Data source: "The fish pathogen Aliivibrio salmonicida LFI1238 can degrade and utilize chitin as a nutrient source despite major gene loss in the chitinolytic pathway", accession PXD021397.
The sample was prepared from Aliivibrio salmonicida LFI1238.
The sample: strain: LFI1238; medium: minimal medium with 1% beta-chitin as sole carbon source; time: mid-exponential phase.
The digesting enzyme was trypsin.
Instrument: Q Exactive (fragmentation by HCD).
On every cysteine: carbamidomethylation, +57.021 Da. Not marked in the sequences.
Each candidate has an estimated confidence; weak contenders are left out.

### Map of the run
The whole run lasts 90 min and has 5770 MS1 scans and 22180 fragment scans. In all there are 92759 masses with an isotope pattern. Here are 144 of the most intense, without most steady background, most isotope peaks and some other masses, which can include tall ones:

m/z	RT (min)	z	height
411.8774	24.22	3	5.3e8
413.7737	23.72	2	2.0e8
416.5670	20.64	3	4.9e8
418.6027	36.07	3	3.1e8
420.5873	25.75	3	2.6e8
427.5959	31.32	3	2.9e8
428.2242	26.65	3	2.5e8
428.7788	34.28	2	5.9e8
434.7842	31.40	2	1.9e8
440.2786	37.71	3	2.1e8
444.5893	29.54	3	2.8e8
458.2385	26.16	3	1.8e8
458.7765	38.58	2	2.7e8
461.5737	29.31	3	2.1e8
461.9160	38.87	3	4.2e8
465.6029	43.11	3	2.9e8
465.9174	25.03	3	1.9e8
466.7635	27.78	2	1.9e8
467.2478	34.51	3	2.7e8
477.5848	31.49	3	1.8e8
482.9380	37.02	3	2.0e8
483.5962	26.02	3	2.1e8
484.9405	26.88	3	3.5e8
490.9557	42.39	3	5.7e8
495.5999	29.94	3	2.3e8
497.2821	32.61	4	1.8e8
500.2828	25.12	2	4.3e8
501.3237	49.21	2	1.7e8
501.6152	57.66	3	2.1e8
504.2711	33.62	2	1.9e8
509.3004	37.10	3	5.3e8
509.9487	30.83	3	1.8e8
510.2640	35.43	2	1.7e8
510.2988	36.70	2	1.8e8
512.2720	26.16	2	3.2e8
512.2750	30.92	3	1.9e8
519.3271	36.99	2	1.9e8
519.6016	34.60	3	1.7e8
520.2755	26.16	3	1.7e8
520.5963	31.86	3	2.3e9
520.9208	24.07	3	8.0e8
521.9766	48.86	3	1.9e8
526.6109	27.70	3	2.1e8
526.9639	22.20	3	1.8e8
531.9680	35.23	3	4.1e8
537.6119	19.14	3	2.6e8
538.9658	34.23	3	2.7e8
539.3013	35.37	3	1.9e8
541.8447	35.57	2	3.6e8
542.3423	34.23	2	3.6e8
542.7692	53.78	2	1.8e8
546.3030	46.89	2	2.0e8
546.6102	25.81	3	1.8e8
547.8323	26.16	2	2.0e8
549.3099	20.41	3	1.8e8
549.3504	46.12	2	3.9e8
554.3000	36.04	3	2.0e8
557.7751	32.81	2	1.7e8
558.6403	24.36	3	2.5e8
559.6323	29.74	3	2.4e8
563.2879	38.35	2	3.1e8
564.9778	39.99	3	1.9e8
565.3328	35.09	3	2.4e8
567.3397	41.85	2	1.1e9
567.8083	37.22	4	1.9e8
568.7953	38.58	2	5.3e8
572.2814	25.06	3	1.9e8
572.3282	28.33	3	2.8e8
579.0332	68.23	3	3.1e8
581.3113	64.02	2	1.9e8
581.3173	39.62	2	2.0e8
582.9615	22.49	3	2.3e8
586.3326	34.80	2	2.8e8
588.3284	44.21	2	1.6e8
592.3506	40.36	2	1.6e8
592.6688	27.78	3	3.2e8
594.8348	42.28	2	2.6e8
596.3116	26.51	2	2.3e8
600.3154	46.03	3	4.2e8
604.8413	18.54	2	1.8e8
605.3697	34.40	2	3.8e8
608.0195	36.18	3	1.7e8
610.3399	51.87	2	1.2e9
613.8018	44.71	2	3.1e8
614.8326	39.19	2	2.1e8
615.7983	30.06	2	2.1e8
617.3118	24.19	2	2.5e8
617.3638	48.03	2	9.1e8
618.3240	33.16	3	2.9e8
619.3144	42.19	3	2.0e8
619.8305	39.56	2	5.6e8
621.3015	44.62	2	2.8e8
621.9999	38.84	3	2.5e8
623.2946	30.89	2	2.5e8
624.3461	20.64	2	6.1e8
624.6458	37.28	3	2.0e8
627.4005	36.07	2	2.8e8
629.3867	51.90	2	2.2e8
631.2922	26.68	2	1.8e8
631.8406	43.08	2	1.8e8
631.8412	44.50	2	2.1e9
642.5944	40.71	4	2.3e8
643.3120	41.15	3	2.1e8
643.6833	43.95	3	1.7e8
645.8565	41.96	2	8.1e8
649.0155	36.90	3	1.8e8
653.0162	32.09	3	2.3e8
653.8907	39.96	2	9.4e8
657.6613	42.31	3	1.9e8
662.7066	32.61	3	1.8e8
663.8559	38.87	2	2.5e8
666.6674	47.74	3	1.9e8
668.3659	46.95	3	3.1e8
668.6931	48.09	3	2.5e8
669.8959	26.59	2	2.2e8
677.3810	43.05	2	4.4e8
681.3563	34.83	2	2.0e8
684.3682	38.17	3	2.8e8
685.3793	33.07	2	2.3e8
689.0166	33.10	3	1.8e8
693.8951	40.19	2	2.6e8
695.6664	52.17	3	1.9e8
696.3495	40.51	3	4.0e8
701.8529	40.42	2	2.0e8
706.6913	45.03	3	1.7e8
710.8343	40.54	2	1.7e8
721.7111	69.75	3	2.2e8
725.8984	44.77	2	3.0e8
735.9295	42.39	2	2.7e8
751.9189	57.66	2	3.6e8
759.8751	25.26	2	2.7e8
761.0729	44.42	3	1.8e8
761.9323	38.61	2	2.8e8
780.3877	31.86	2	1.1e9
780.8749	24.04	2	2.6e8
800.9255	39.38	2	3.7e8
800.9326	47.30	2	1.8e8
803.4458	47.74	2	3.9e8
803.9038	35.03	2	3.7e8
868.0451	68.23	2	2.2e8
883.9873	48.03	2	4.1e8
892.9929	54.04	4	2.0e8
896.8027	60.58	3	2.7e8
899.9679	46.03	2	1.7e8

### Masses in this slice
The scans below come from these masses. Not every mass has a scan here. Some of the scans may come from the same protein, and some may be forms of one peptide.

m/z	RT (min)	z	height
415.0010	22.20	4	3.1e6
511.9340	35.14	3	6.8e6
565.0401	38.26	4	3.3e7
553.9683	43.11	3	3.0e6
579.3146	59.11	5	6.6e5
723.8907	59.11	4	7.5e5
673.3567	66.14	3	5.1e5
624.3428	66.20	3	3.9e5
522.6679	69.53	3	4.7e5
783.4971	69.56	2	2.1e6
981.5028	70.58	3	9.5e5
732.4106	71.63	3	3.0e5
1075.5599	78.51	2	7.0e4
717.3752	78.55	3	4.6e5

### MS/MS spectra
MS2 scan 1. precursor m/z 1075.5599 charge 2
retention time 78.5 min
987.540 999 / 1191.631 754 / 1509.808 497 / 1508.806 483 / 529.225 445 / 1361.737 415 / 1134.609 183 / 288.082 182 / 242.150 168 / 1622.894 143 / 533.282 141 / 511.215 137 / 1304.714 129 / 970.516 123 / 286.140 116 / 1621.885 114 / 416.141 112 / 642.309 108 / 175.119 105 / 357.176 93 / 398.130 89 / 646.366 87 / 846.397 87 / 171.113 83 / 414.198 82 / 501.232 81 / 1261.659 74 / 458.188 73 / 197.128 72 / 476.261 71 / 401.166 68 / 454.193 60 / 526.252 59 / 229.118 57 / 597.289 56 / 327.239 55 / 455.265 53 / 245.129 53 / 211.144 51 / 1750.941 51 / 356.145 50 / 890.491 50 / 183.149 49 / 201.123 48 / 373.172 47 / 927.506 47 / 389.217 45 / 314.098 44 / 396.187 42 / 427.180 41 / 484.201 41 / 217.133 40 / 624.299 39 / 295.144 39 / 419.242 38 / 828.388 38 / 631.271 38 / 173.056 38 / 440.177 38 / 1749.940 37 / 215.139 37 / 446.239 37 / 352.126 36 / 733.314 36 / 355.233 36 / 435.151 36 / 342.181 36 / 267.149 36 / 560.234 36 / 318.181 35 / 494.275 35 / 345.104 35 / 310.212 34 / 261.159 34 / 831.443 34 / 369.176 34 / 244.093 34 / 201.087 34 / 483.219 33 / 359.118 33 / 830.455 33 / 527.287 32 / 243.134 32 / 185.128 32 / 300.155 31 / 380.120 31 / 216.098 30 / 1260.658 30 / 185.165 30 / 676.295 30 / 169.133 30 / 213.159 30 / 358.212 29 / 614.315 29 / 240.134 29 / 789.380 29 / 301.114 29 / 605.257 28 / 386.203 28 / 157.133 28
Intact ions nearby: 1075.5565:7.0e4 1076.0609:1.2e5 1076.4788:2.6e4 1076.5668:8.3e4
Best hit: DGDIGAIFGIGFPPFLGGPFR
Assignment confidence: very high
Not ruled out: none
Ion assignments:
157.13,int AI-CO
171.11,int IG
173.06,b2
175.12,y1
185.13,int AI
201.12,int DI-CO
217.13,int FP-CO
229.12,int DI
242.15,int IGA
245.13,int FP
261.16,int IF
286.14,int GDI
288.08,b3
318.18,int IFG
342.18,int FPP
355.23,int IGAI
357.18,int DIGA
358.21,int PFL
373.17,a4
389.22,int GAIF
401.17,b4
419.24,y3
440.18,b5-H2O
455.27,int PPFL
458.19,b5
476.26,y4
501.23,a6
511.22,b6-H2O
529.23,b6
533.28,y5
614.32,a7
624.30,b7-H2O
642.31,b7
646.37,y6
789.38,b8
828.39,b9-H2O
846.40,b9
890.49,y8
970.52,y9-NH3
987.54,y9
1134.61,y10
1191.63,y11
1304.71,y12
1361.74,y13
1508.81,y14
1509.81,y14 M+1
1621.89,y15
1622.89,y15 M+1
1749.94,y17
1750.94,y17 M+1

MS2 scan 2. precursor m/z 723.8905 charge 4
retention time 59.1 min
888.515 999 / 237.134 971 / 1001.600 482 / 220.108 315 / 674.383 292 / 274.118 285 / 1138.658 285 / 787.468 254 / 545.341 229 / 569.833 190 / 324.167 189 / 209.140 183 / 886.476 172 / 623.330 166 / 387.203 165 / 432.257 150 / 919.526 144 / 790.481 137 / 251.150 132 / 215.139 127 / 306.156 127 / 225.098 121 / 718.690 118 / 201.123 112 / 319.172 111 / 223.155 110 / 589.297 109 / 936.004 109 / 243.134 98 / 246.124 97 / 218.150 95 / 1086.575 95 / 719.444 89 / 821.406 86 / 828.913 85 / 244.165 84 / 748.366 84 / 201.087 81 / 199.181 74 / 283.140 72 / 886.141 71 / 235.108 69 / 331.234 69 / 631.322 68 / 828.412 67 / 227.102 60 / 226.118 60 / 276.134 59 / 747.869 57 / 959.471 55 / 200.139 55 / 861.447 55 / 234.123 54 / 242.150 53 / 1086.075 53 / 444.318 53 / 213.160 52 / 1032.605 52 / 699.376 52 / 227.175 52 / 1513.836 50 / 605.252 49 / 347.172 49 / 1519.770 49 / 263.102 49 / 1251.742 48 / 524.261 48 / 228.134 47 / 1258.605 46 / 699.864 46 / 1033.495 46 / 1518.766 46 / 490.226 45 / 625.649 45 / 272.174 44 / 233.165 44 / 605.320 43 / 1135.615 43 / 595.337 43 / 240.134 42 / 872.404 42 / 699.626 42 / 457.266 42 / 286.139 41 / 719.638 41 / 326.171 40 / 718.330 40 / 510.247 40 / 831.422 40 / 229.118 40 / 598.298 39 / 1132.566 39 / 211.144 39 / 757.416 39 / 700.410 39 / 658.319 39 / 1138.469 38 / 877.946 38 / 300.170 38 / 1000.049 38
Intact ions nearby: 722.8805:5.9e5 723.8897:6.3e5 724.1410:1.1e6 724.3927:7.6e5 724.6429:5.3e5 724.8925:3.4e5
Best hit: VHSWLVGDKGNSVDFIHITIELLSGR
Assignment confidence: very high
Not ruled out: none
Ion assignments:
199.18,int LL-CO
201.12,int LS
209.14,a2
213.16,int LV
215.14,int IT
223.16,int IH-CO
225.10,int HS
227.18,int LL
235.11,int DF-CO
237.13,b2
243.13,int IE
246.12,int SW-CO
251.15,int IH
263.10,int DF
272.17,int WL-CO
274.12,int SW
300.17,int WL
306.16,b3-H2O
319.17,y3
324.17,b3
387.20,int SWL
432.26,y4
457.27,int ITIE
510.25,b4
524.26,int HSWL
545.34,y5
569.83,y10++
595.34,a5
623.33,b5
631.32,b17+++
674.38,y6
719.64,precursor-NH3++++
747.87,b14++
748.37,b14++ M+1
757.42,y13++
787.47,y7
821.41,b15++
877.95,b16++
886.14,y24+++
886.48,y24+++ M+1
888.52,y8
936.00,y17++
1000.05,y18++
1001.60,y9
1086.08,y20++
1086.58,y20++ M+1
1135.62,y21++
1138.66,y10
1251.74,y11
1513.84,y13
Another precursor seems to contribute: AEYGSVTDDEALEAFQILAK, charge 3, m/z 724.02; its peaks: b2 201.09, y2 218.15, y3 331.23, y4 444.32, y6 719.44, y7 790.48, y8 919.53, y9 1032.61

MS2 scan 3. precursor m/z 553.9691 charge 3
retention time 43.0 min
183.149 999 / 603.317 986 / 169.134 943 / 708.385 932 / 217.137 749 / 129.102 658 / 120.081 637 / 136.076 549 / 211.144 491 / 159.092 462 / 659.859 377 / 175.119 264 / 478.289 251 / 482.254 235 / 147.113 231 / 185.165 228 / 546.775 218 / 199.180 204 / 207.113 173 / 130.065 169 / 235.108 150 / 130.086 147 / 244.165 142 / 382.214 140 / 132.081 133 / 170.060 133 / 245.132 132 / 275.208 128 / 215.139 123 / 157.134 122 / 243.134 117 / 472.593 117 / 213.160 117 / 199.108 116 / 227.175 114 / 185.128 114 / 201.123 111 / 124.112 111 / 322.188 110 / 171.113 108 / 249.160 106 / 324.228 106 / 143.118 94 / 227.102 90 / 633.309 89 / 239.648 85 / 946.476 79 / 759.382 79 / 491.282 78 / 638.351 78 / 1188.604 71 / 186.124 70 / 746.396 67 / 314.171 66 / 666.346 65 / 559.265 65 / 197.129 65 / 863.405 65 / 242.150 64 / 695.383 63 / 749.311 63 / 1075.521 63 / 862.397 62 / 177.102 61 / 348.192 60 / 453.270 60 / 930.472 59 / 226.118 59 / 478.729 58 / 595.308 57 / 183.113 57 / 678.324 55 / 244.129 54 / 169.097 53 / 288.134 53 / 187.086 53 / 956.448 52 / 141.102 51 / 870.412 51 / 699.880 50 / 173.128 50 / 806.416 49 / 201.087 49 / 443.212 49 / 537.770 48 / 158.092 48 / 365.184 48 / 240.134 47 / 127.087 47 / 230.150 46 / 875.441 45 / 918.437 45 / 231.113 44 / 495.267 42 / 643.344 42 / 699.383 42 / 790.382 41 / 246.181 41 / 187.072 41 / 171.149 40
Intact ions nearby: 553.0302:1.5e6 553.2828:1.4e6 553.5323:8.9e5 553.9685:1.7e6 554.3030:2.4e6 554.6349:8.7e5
Best hit: IMPILEAELGDRFR
Assignment confidence: very high
Not ruled out: none
Ion assignments:
120.08,F immonium
158.09,y1-NH3
175.12,y1
217.14,a2
239.65,y3++
245.13,b2
314.17,int LEA
322.19,y2
324.23,int PIL
382.21,y6++
443.21,int LEAE
453.27,int PILE
472.59,y12+++
478.29,y3
482.25,y8++
537.77,y9-H2O++
546.78,y9++
603.32,y10++
633.31,y5-NH3
659.86,y11++
699.38,y12-H2O++
699.88,y12-H2O++ M+1
708.39,y12++
746.40,y6-NH3
875.44,y7-NH3
946.48,y8-NH3
1075.52,y9-NH3
1188.60,y10-NH3
Another precursor seems to contribute: GKTEM(ox)DALIAYLQSLGHAM(ox)K, charge 4, m/z 553.03; its peaks: y1 147.11, b2 186.12, y3 365.18, y5 559.27, b7 749.31, y7 759.38, b8 862.40

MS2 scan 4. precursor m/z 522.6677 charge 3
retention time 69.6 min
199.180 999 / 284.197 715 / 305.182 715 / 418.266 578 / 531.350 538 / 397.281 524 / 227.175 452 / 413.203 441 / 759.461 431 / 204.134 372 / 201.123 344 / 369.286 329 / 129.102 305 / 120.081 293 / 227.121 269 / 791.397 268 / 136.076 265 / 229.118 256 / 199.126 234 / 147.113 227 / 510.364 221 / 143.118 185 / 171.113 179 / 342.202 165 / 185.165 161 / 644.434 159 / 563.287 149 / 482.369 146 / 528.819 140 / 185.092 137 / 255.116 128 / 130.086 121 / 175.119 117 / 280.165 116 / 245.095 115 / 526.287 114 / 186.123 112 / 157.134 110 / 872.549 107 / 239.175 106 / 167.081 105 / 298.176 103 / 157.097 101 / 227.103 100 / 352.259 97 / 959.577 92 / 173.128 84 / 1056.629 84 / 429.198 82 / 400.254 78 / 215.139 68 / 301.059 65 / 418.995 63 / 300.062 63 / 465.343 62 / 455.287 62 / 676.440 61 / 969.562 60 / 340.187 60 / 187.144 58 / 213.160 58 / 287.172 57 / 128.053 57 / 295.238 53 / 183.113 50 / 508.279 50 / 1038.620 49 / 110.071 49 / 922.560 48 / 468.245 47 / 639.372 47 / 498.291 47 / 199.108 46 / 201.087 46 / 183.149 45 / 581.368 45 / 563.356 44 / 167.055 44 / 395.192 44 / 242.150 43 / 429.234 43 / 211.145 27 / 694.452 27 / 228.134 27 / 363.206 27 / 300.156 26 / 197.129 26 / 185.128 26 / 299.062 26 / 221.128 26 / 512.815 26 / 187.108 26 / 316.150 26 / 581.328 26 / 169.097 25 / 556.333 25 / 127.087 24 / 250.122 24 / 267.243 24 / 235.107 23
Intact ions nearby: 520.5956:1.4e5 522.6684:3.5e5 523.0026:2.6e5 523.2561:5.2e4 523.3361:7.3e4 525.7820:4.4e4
Best hit: LIGLLPSLDIILTGK
Assignment confidence: very high
Not ruled out: none
Ion assignments:
129.10,y1-H2O
130.09,y1-NH3
143.12,int IG-CO
147.11,y1
157.10,int PS-CO
167.08,int PS-H2O
171.11,int IG
183.15,int LP-CO
185.09,int PS
186.12,y2-H2O
187.11,y2-NH3
187.14,int LT-CO
197.13,int LT-H2O
199.18,a2
201.12,y4-NH3++
204.13,y2
211.15,int LP
215.14,int LT
227.18,b2
229.12,int LD
280.17,int LPS-H2O
284.20,b3
287.17,y3-H2O
298.18,int LPS
305.18,y3
316.15,int SLD
342.20,int LDI
369.29,a4
397.28,b4
400.25,y4-H2O
413.20,int PSLD
418.27,y4
429.23,int SLDI
455.29,int LDII
482.37,a5
510.36,b5
526.29,int PSLDI
528.82,y10++
531.35,y5
639.37,int PSLDII
644.43,y6
676.44,b7-H2O
694.45,b7
759.46,y7
872.55,y8
922.56,b9
959.58,y9
1038.62,y10-H2O
1056.63,y10

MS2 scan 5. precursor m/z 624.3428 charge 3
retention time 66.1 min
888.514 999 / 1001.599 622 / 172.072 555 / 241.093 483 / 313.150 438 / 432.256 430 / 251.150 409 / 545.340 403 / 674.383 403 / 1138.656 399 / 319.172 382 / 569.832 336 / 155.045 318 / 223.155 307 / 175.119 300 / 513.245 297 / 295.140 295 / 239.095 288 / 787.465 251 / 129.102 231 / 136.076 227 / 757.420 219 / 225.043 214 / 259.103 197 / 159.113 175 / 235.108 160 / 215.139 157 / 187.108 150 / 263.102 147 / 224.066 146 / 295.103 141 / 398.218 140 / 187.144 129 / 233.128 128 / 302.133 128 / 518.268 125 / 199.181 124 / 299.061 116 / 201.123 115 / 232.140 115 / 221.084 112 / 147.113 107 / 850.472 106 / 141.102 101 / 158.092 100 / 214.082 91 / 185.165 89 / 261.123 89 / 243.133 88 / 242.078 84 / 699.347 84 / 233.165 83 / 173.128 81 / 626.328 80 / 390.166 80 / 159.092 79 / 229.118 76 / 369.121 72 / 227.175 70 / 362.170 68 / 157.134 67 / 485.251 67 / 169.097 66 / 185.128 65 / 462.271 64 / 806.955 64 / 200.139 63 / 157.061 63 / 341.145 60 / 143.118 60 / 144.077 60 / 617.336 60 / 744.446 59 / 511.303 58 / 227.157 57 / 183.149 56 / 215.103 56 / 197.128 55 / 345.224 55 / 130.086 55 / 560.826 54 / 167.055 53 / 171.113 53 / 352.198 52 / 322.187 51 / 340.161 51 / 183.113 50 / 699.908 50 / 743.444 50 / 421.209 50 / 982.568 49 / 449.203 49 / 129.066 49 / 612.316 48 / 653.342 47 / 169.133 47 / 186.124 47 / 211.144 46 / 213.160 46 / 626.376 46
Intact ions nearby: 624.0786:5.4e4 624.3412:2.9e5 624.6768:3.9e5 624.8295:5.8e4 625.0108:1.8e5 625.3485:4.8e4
Relative to scan 2, the neutral mass is about 1021.53 Da lighter. Shared peaks include that scan's y5, y6, y7, y8, y9, y10, y10++ and y13++.
Best hit: GNSVDFIHITIELLSGR
Assignment confidence: high
Not ruled out: none
Ion assignments:
144.08,a2
155.05,b2-NH3
158.09,y1-NH3
159.11,int SV-CO
169.10,int SV-H2O
172.07,b2
173.13,int LS-CO
175.12,y1
183.11,int LS-H2O
187.11,int SV
187.14,int IT-CO
197.13,int IT-H2O
199.18,int LL-CO
201.12,int LS
215.10,int VD
215.14,int IT
223.16,int IH-CO
227.18,int LL
232.14,y2
235.11,int DF-CO
241.09,b3-H2O
242.08,b3-NH3
243.13,int IE
251.15,int IH
259.10,b3
263.10,int DF
302.13,int SVD
319.17,y3
340.16,b4-H2O
341.15,b4-NH3
352.20,int HIT
362.17,int VDF
398.22,int FIH
432.26,y4
449.20,int SVDF
511.30,int FIHI
513.25,int DFIH
545.34,y5
560.83,y10-H2O++
569.83,y10++
626.38,y11++
674.38,y6
699.91,y12++
757.42,y13++
787.47,y7
806.96,y14++
850.47,y15++
888.51,y8
1001.60,y9
1138.66,y10

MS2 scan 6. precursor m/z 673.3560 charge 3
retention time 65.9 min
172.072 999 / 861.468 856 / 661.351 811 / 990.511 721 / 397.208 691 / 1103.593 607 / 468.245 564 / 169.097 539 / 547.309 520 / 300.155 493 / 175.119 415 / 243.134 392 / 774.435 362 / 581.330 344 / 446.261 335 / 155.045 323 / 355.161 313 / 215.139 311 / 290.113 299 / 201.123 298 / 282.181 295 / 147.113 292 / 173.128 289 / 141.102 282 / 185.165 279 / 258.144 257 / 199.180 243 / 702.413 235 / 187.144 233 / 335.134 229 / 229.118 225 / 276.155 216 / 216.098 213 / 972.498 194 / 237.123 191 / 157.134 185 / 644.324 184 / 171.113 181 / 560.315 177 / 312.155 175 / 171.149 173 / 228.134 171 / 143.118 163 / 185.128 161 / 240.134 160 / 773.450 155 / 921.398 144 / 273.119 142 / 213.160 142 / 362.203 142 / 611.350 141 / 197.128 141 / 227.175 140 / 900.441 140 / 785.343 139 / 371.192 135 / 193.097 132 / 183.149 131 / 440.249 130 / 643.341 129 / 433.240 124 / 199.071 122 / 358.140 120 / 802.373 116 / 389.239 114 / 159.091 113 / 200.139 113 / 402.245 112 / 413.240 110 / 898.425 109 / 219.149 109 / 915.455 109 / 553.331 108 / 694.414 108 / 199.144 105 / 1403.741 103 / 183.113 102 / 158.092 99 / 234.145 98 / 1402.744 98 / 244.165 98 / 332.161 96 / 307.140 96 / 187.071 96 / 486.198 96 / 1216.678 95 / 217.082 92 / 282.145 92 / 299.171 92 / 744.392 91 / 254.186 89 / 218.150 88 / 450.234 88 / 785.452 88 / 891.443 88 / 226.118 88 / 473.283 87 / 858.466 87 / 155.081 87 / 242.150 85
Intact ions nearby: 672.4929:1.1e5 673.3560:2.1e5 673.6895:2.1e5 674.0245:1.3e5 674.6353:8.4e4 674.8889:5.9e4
Best hit: GNYPAIDAILESINTGLEK
Assignment confidence: very high
Not ruled out: none
Ion assignments:
147.11,y1
155.05,b2-NH3
172.07,b2
258.14,y2-H2O
273.12,int NTG
276.16,y2
282.18,int PAI
300.16,int AID
307.14,a3
332.16,int YPA
335.13,b3
371.19,int AIDA
389.24,y3
397.21,int PAID
413.24,int IDAI
446.26,y4
468.25,int PAIDA
486.20,b5-NH3
547.31,y5
581.33,int PAIDAI
643.34,y6-H2O
644.32,y6-NH3
661.35,y6
774.44,y7
785.34,b8-NH3
802.37,b8
861.47,y8
898.43,b9-NH3
915.46,b9
972.50,y9-H2O
990.51,y9
1103.59,y10
1216.68,y11
1402.74,y13
1403.74,y13 M+1

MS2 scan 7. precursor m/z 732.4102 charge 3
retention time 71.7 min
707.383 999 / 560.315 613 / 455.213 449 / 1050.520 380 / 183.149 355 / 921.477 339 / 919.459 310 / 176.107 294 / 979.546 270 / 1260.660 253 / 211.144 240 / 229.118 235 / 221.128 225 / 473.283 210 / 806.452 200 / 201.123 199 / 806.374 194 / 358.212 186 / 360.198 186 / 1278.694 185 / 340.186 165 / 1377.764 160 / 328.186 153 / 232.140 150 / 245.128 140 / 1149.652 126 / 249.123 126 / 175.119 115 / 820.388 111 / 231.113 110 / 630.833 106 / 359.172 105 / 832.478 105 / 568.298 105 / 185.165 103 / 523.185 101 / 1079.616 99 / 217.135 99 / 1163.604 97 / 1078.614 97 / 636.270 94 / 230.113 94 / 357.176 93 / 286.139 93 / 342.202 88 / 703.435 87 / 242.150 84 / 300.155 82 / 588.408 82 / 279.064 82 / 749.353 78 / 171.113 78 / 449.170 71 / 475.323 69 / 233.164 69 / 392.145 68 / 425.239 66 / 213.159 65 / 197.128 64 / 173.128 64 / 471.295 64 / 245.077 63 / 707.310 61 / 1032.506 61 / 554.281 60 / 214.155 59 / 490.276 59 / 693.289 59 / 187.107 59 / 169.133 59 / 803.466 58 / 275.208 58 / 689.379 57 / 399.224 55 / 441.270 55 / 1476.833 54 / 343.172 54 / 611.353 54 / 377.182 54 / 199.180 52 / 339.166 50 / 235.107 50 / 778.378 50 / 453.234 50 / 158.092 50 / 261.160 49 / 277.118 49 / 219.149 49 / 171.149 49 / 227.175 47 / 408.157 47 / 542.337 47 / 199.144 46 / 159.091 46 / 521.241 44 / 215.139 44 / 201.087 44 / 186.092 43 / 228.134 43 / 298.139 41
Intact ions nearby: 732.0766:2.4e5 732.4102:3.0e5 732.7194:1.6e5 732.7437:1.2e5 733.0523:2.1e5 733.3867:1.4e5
Best hit: FTQLDIVVEAVFEDLSLKK with an M+1 precursor
Assignment confidence: very high
Not ruled out: none
Ion assignments:
221.13,a2
231.11,b2-H2O
249.12,b2
275.21,y2
359.17,b3-H2O
377.18,b3
475.32,y4
588.41,y5
689.38,y12++
703.44,y6
832.48,y7
979.55,y8
1078.61,y9
1079.62,y9 M+1
1149.65,y10
1278.69,y11
1377.76,y12
1476.83,y13

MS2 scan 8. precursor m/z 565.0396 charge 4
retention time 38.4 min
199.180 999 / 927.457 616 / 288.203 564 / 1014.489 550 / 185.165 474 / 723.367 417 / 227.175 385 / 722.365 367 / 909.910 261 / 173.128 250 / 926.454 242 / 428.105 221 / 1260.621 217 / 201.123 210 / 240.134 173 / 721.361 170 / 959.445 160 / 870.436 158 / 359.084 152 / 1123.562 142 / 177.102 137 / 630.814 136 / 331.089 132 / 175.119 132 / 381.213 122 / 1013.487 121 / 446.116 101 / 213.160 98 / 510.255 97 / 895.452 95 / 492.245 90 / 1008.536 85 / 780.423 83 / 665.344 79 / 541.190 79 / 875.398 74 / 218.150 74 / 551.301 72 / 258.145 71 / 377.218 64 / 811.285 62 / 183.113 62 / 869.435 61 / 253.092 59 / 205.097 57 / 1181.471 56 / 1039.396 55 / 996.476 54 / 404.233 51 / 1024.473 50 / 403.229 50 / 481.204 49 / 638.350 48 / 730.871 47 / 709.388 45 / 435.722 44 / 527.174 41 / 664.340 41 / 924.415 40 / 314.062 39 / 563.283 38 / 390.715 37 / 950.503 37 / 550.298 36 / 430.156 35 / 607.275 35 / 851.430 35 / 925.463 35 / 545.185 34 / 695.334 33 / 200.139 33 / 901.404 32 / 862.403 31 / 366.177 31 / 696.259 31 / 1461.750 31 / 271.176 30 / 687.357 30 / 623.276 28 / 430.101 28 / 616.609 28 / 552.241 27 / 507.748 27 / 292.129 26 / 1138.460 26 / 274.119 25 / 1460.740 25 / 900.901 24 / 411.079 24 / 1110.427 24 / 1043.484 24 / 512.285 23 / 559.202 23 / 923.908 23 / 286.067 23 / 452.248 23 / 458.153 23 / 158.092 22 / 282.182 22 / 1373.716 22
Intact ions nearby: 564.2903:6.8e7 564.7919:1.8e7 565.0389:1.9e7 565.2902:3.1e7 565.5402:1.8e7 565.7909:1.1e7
Best hit: no reliable match

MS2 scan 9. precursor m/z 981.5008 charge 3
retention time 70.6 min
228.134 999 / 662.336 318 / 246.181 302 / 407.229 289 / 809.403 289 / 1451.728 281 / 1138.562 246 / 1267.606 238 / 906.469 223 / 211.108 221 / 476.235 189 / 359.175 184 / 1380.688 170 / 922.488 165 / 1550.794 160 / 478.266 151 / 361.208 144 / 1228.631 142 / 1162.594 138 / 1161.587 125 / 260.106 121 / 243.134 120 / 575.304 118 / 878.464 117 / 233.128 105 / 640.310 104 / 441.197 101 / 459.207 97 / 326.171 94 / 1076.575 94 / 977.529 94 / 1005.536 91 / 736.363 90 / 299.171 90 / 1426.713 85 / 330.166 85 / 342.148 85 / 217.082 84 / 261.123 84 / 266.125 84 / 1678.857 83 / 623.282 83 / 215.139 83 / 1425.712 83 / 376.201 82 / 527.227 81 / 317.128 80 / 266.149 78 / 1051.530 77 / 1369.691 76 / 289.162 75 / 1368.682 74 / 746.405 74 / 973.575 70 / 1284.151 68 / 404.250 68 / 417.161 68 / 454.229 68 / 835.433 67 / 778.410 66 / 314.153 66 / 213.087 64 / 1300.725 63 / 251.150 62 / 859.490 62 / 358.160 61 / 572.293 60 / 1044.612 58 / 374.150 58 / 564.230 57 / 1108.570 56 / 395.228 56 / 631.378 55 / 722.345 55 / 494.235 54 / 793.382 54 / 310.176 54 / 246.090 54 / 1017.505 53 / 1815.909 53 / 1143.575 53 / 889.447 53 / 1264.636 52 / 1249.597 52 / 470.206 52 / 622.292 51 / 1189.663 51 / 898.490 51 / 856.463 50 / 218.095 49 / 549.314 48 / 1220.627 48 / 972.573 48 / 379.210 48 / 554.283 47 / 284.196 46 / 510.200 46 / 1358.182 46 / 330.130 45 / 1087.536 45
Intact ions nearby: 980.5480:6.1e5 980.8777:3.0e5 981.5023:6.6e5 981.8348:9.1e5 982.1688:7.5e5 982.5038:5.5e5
Best hit: LNMQGLLEDLHQVAIESELFSVDDVK
Assignment confidence: very high
Not ruled out: none
Ion assignments:
211.11,b2-NH3
215.14,int LE-CO
217.08,int ES
218.10,int NM-CO
228.13,b2
243.13,int LE
246.09,int NM
246.18,y2
251.15,int LH
260.11,int MQ
266.13,int HQ
284.20,int GLL
299.17,int QGL
317.13,int MQG
330.13,int VDD
330.17,int IES
342.15,b3-NH3
358.16,int LED
359.18,b3
361.21,y3
374.15,int NMQ
379.21,int LHQ
417.16,int SVDD
459.21,y4-NH3
470.21,b4-NH3
476.24,y4
494.24,int DLHQ
527.23,b5-NH3
575.30,y5
640.31,b6-NH3
662.34,y6
809.40,y7
922.49,y8
1051.53,y9
1138.56,y10
1143.58,y20++
1228.63,y22++
1249.60,y11-H2O
1264.64,b11
1267.61,y11
1284.15,y23-NH3++
1358.18,y24++
1380.69,y12
1451.73,y13
1550.79,y14
1678.86,y15
1815.91,y16

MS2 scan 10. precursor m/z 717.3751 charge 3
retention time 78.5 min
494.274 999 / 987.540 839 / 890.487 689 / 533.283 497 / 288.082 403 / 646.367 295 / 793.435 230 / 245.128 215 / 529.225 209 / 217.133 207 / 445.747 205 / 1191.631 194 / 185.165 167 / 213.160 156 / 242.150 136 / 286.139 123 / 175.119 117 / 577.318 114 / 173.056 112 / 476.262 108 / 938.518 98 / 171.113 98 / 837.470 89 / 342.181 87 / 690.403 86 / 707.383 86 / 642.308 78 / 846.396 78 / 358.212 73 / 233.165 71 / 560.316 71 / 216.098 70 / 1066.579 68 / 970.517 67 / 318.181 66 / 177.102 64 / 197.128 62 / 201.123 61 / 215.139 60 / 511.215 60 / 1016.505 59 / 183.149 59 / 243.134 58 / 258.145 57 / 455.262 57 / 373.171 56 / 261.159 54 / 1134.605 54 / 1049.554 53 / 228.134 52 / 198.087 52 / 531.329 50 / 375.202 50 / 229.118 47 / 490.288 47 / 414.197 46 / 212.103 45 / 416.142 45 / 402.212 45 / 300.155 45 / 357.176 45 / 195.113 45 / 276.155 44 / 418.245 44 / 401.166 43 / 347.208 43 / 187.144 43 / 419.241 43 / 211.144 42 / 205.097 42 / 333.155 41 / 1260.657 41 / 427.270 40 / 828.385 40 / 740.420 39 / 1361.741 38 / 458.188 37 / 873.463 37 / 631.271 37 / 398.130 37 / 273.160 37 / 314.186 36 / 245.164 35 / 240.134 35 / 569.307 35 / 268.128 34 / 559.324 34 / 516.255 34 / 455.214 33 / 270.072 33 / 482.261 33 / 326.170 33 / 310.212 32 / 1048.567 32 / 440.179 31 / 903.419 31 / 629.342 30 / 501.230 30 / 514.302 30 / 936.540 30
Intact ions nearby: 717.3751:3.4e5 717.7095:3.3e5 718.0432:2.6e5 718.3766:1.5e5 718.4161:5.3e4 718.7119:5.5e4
The same neutral mass as scan 1, in a different charge state and at about the same time. The peaks in common include scan 1's y4, y5, y6, y8, y9, y10, y11 and y13.
Best hit: DGDIGAIFGIGFPPFLGGPFR
Assignment confidence: very high
Not ruled out: none
Ion assignments:
171.11,int IG
173.06,b2
175.12,y1
177.10,int FG-CO
195.11,int PP
201.12,int DI-CO
205.10,int FG
212.10,int GGP
217.13,int FP-CO
228.13,int GIG
229.12,int DI
233.17,int IF-CO
242.15,int IGA
245.13,int FP
261.16,int IF
270.07,b3-H2O
286.14,int GDI
288.08,b3
318.18,int IFG
342.18,int FPP
357.18,int DIGA
358.21,int PFL
373.17,a4
375.20,int FGIG
401.17,b4
402.21,y3-NH3
419.24,y3
440.18,b5-H2O
445.75,y8++
455.26,int PPFL
458.19,b5
476.26,y4
494.27,y9++
501.23,a6
511.22,b6-H2O
516.26,y5-NH3
529.23,b6
533.28,y5
569.31,int PPFLGG
629.34,y6-NH3
642.31,b7
646.37,y6
793.44,y7
828.39,b9-H2O
846.40,b9
873.46,y8-NH3
890.49,y8
970.52,y9-NH3
987.54,y9
1016.51,b11
1134.61,y10
1191.63,y11
1361.74,y13

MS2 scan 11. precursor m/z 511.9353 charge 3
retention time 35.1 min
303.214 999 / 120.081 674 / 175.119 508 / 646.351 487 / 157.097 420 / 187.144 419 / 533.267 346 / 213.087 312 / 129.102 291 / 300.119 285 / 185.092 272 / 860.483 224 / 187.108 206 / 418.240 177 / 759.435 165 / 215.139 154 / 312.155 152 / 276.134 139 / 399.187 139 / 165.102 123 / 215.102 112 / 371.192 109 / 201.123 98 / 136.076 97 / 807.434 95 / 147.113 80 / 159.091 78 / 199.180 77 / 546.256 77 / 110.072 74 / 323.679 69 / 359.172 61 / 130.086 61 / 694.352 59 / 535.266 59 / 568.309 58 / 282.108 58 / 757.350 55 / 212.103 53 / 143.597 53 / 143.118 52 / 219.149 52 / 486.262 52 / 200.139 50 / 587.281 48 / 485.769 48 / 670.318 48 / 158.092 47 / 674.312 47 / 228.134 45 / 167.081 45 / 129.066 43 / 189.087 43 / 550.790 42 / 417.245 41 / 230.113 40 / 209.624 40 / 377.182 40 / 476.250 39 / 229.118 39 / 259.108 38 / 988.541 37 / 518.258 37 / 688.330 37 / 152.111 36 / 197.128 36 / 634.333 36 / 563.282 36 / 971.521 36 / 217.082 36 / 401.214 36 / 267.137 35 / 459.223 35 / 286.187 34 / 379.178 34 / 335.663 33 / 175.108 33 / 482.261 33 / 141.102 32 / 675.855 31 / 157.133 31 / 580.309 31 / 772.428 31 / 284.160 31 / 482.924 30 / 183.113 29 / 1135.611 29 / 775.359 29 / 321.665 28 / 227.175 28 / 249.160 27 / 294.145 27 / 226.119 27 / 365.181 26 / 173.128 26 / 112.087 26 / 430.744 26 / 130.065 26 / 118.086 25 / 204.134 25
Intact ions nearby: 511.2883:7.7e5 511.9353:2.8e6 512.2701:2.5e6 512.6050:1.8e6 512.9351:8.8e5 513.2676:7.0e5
Best hit: SPDVFQTLIDDKR
Assignment confidence: very high
Not ruled out: none
Ion assignments:
112.09,R-NH3 immonium
120.08,F immonium
143.60,y2-NH3++
152.11,y2++
157.10,a2
158.09,y1-NH3
167.08,b2-H2O
175.12,y1
185.09,b2
187.11,int DV-CO
187.14,int TL-CO
197.13,int TL-H2O
199.18,int LI-CO
201.12,int ID-CO
209.62,y3++
212.10,int QT-H2O
213.09,int PD
215.10,int DV
215.14,int TL
227.18,int LI
229.12,int ID
230.11,int QT
267.14,y4++
276.13,int FQ
282.11,b3-H2O
286.19,y2-NH3
300.12,b3
303.21,y2
312.16,int PDV
323.68,y5++
359.17,int FQT-H2O
371.19,a4
377.18,int FQT
399.19,b4
401.21,y3-NH3
418.24,y3
430.74,y7++
459.22,int PDVF
476.25,int VFQT
482.92,y12+++
485.77,y8-H2O++
486.26,y8-NH3++
518.26,a5
533.27,y4
546.26,b5
568.31,y9++
587.28,int PDVFQ
646.35,y5
674.31,b6
688.33,int PDVFQT
757.35,b7-H2O
759.44,y6
775.36,b7
860.48,y7
971.52,y8-NH3
988.54,y8
1135.61,y9

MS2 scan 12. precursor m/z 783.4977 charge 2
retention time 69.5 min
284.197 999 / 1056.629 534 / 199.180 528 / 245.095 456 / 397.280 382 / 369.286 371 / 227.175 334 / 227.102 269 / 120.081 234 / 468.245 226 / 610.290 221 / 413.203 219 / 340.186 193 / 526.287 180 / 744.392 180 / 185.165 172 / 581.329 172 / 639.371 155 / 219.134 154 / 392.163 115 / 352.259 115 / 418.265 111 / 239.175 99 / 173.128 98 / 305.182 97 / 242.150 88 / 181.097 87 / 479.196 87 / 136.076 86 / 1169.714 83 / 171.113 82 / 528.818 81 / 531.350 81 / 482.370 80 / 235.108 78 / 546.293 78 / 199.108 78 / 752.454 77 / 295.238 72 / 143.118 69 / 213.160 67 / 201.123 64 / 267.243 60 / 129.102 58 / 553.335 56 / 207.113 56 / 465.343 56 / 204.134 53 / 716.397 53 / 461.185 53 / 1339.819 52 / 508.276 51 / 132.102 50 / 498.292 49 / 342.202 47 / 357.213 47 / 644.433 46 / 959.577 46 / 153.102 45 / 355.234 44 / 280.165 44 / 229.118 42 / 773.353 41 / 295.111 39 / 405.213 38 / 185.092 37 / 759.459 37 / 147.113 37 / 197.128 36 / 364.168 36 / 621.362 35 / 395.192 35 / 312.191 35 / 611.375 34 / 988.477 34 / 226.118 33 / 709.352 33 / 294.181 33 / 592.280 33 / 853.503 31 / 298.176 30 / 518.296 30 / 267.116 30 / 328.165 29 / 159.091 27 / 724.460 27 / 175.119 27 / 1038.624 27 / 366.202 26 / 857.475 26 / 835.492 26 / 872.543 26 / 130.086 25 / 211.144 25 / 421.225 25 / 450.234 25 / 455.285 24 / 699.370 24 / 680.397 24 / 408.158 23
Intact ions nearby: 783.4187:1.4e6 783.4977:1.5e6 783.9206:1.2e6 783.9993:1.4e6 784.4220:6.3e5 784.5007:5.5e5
Same neutral mass as scan 4, in a different charge state and at about the same time. Shared peaks include scan 4's y4, y5, y6, y7, y8, y9, y10 and y10++.
Best hit: LIGLLPSLDIILTGK
Assignment confidence: very high
Not ruled out: none
Ion assignments:
129.10,y1-H2O
130.09,y1-NH3
147.11,y1
199.18,a2
204.13,y2
227.18,b2
280.17,int LPS-H2O
284.20,b3
298.18,int LPS
305.18,y3
342.20,int LDI
369.29,a4
397.28,b4
413.20,int PSLD
418.27,y4
455.29,int LDII
526.29,int PSLDI
528.82,y10++
531.35,y5
639.37,int PSLDII
644.43,y6
759.46,y7
872.54,y8
959.58,y9
1038.62,y10-H2O
1056.63,y10
1169.71,y11
1339.82,y13
Another precursor seems to contribute: IVPELQLYPM(ox)FSI, charge 2, m/z 783.42; its peaks: y1 132.10, b2 213.16, y2 219.13, y3 366.20, y5 610.29, b6 680.40, y6 773.35

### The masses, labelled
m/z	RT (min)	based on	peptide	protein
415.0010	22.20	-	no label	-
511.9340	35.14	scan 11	SPDVFQTLIDDKR	fadJ
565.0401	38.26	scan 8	no label	-
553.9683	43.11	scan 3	IMPILEAELGDRFR	fadJ
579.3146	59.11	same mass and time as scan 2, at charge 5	VHSWLVGDKGNSVDFIHITIELLSGR	hpcD
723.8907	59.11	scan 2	VHSWLVGDKGNSVDFIHITIELLSGR	hpcD
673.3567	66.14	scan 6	GNYPAIDAILESINTGLEK	fadJ
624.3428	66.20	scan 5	GNSVDFIHITIELLSGR	hpcD
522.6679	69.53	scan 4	LIGLLPSLDIILTGK	fadJ
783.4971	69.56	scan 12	LIGLLPSLDIILTGK	fadJ
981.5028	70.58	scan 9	LNMQGLLEDLHQVAIESELFSVDDVK	hpcD
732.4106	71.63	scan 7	FTQLDIVVEAVFEDLSLKK with an M+1 precursor	fadJ
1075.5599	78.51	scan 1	DGDIGAIFGIGFPPFLGGPFR	fadJ
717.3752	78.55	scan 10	DGDIGAIFGIGFPPFLGGPFR	fadJ

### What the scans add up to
- Scans 1, 3, 4, 6, 7, 10, 11 and 12: 6 peptides of enoyl-CoA hydratase (fadJ, B6EJ25). These scans cover residues 172-186, 256-274, 400-418, 561-587 and 653-673 of its 702 residues.
- Scans 2, 5 and 9: 3 peptides of 5-carboxymethyl-2-hydroxymuconate isomerase (hpcD, B6EPL5). These scans cover residues 17-42 and 48-73 of its 116 residues.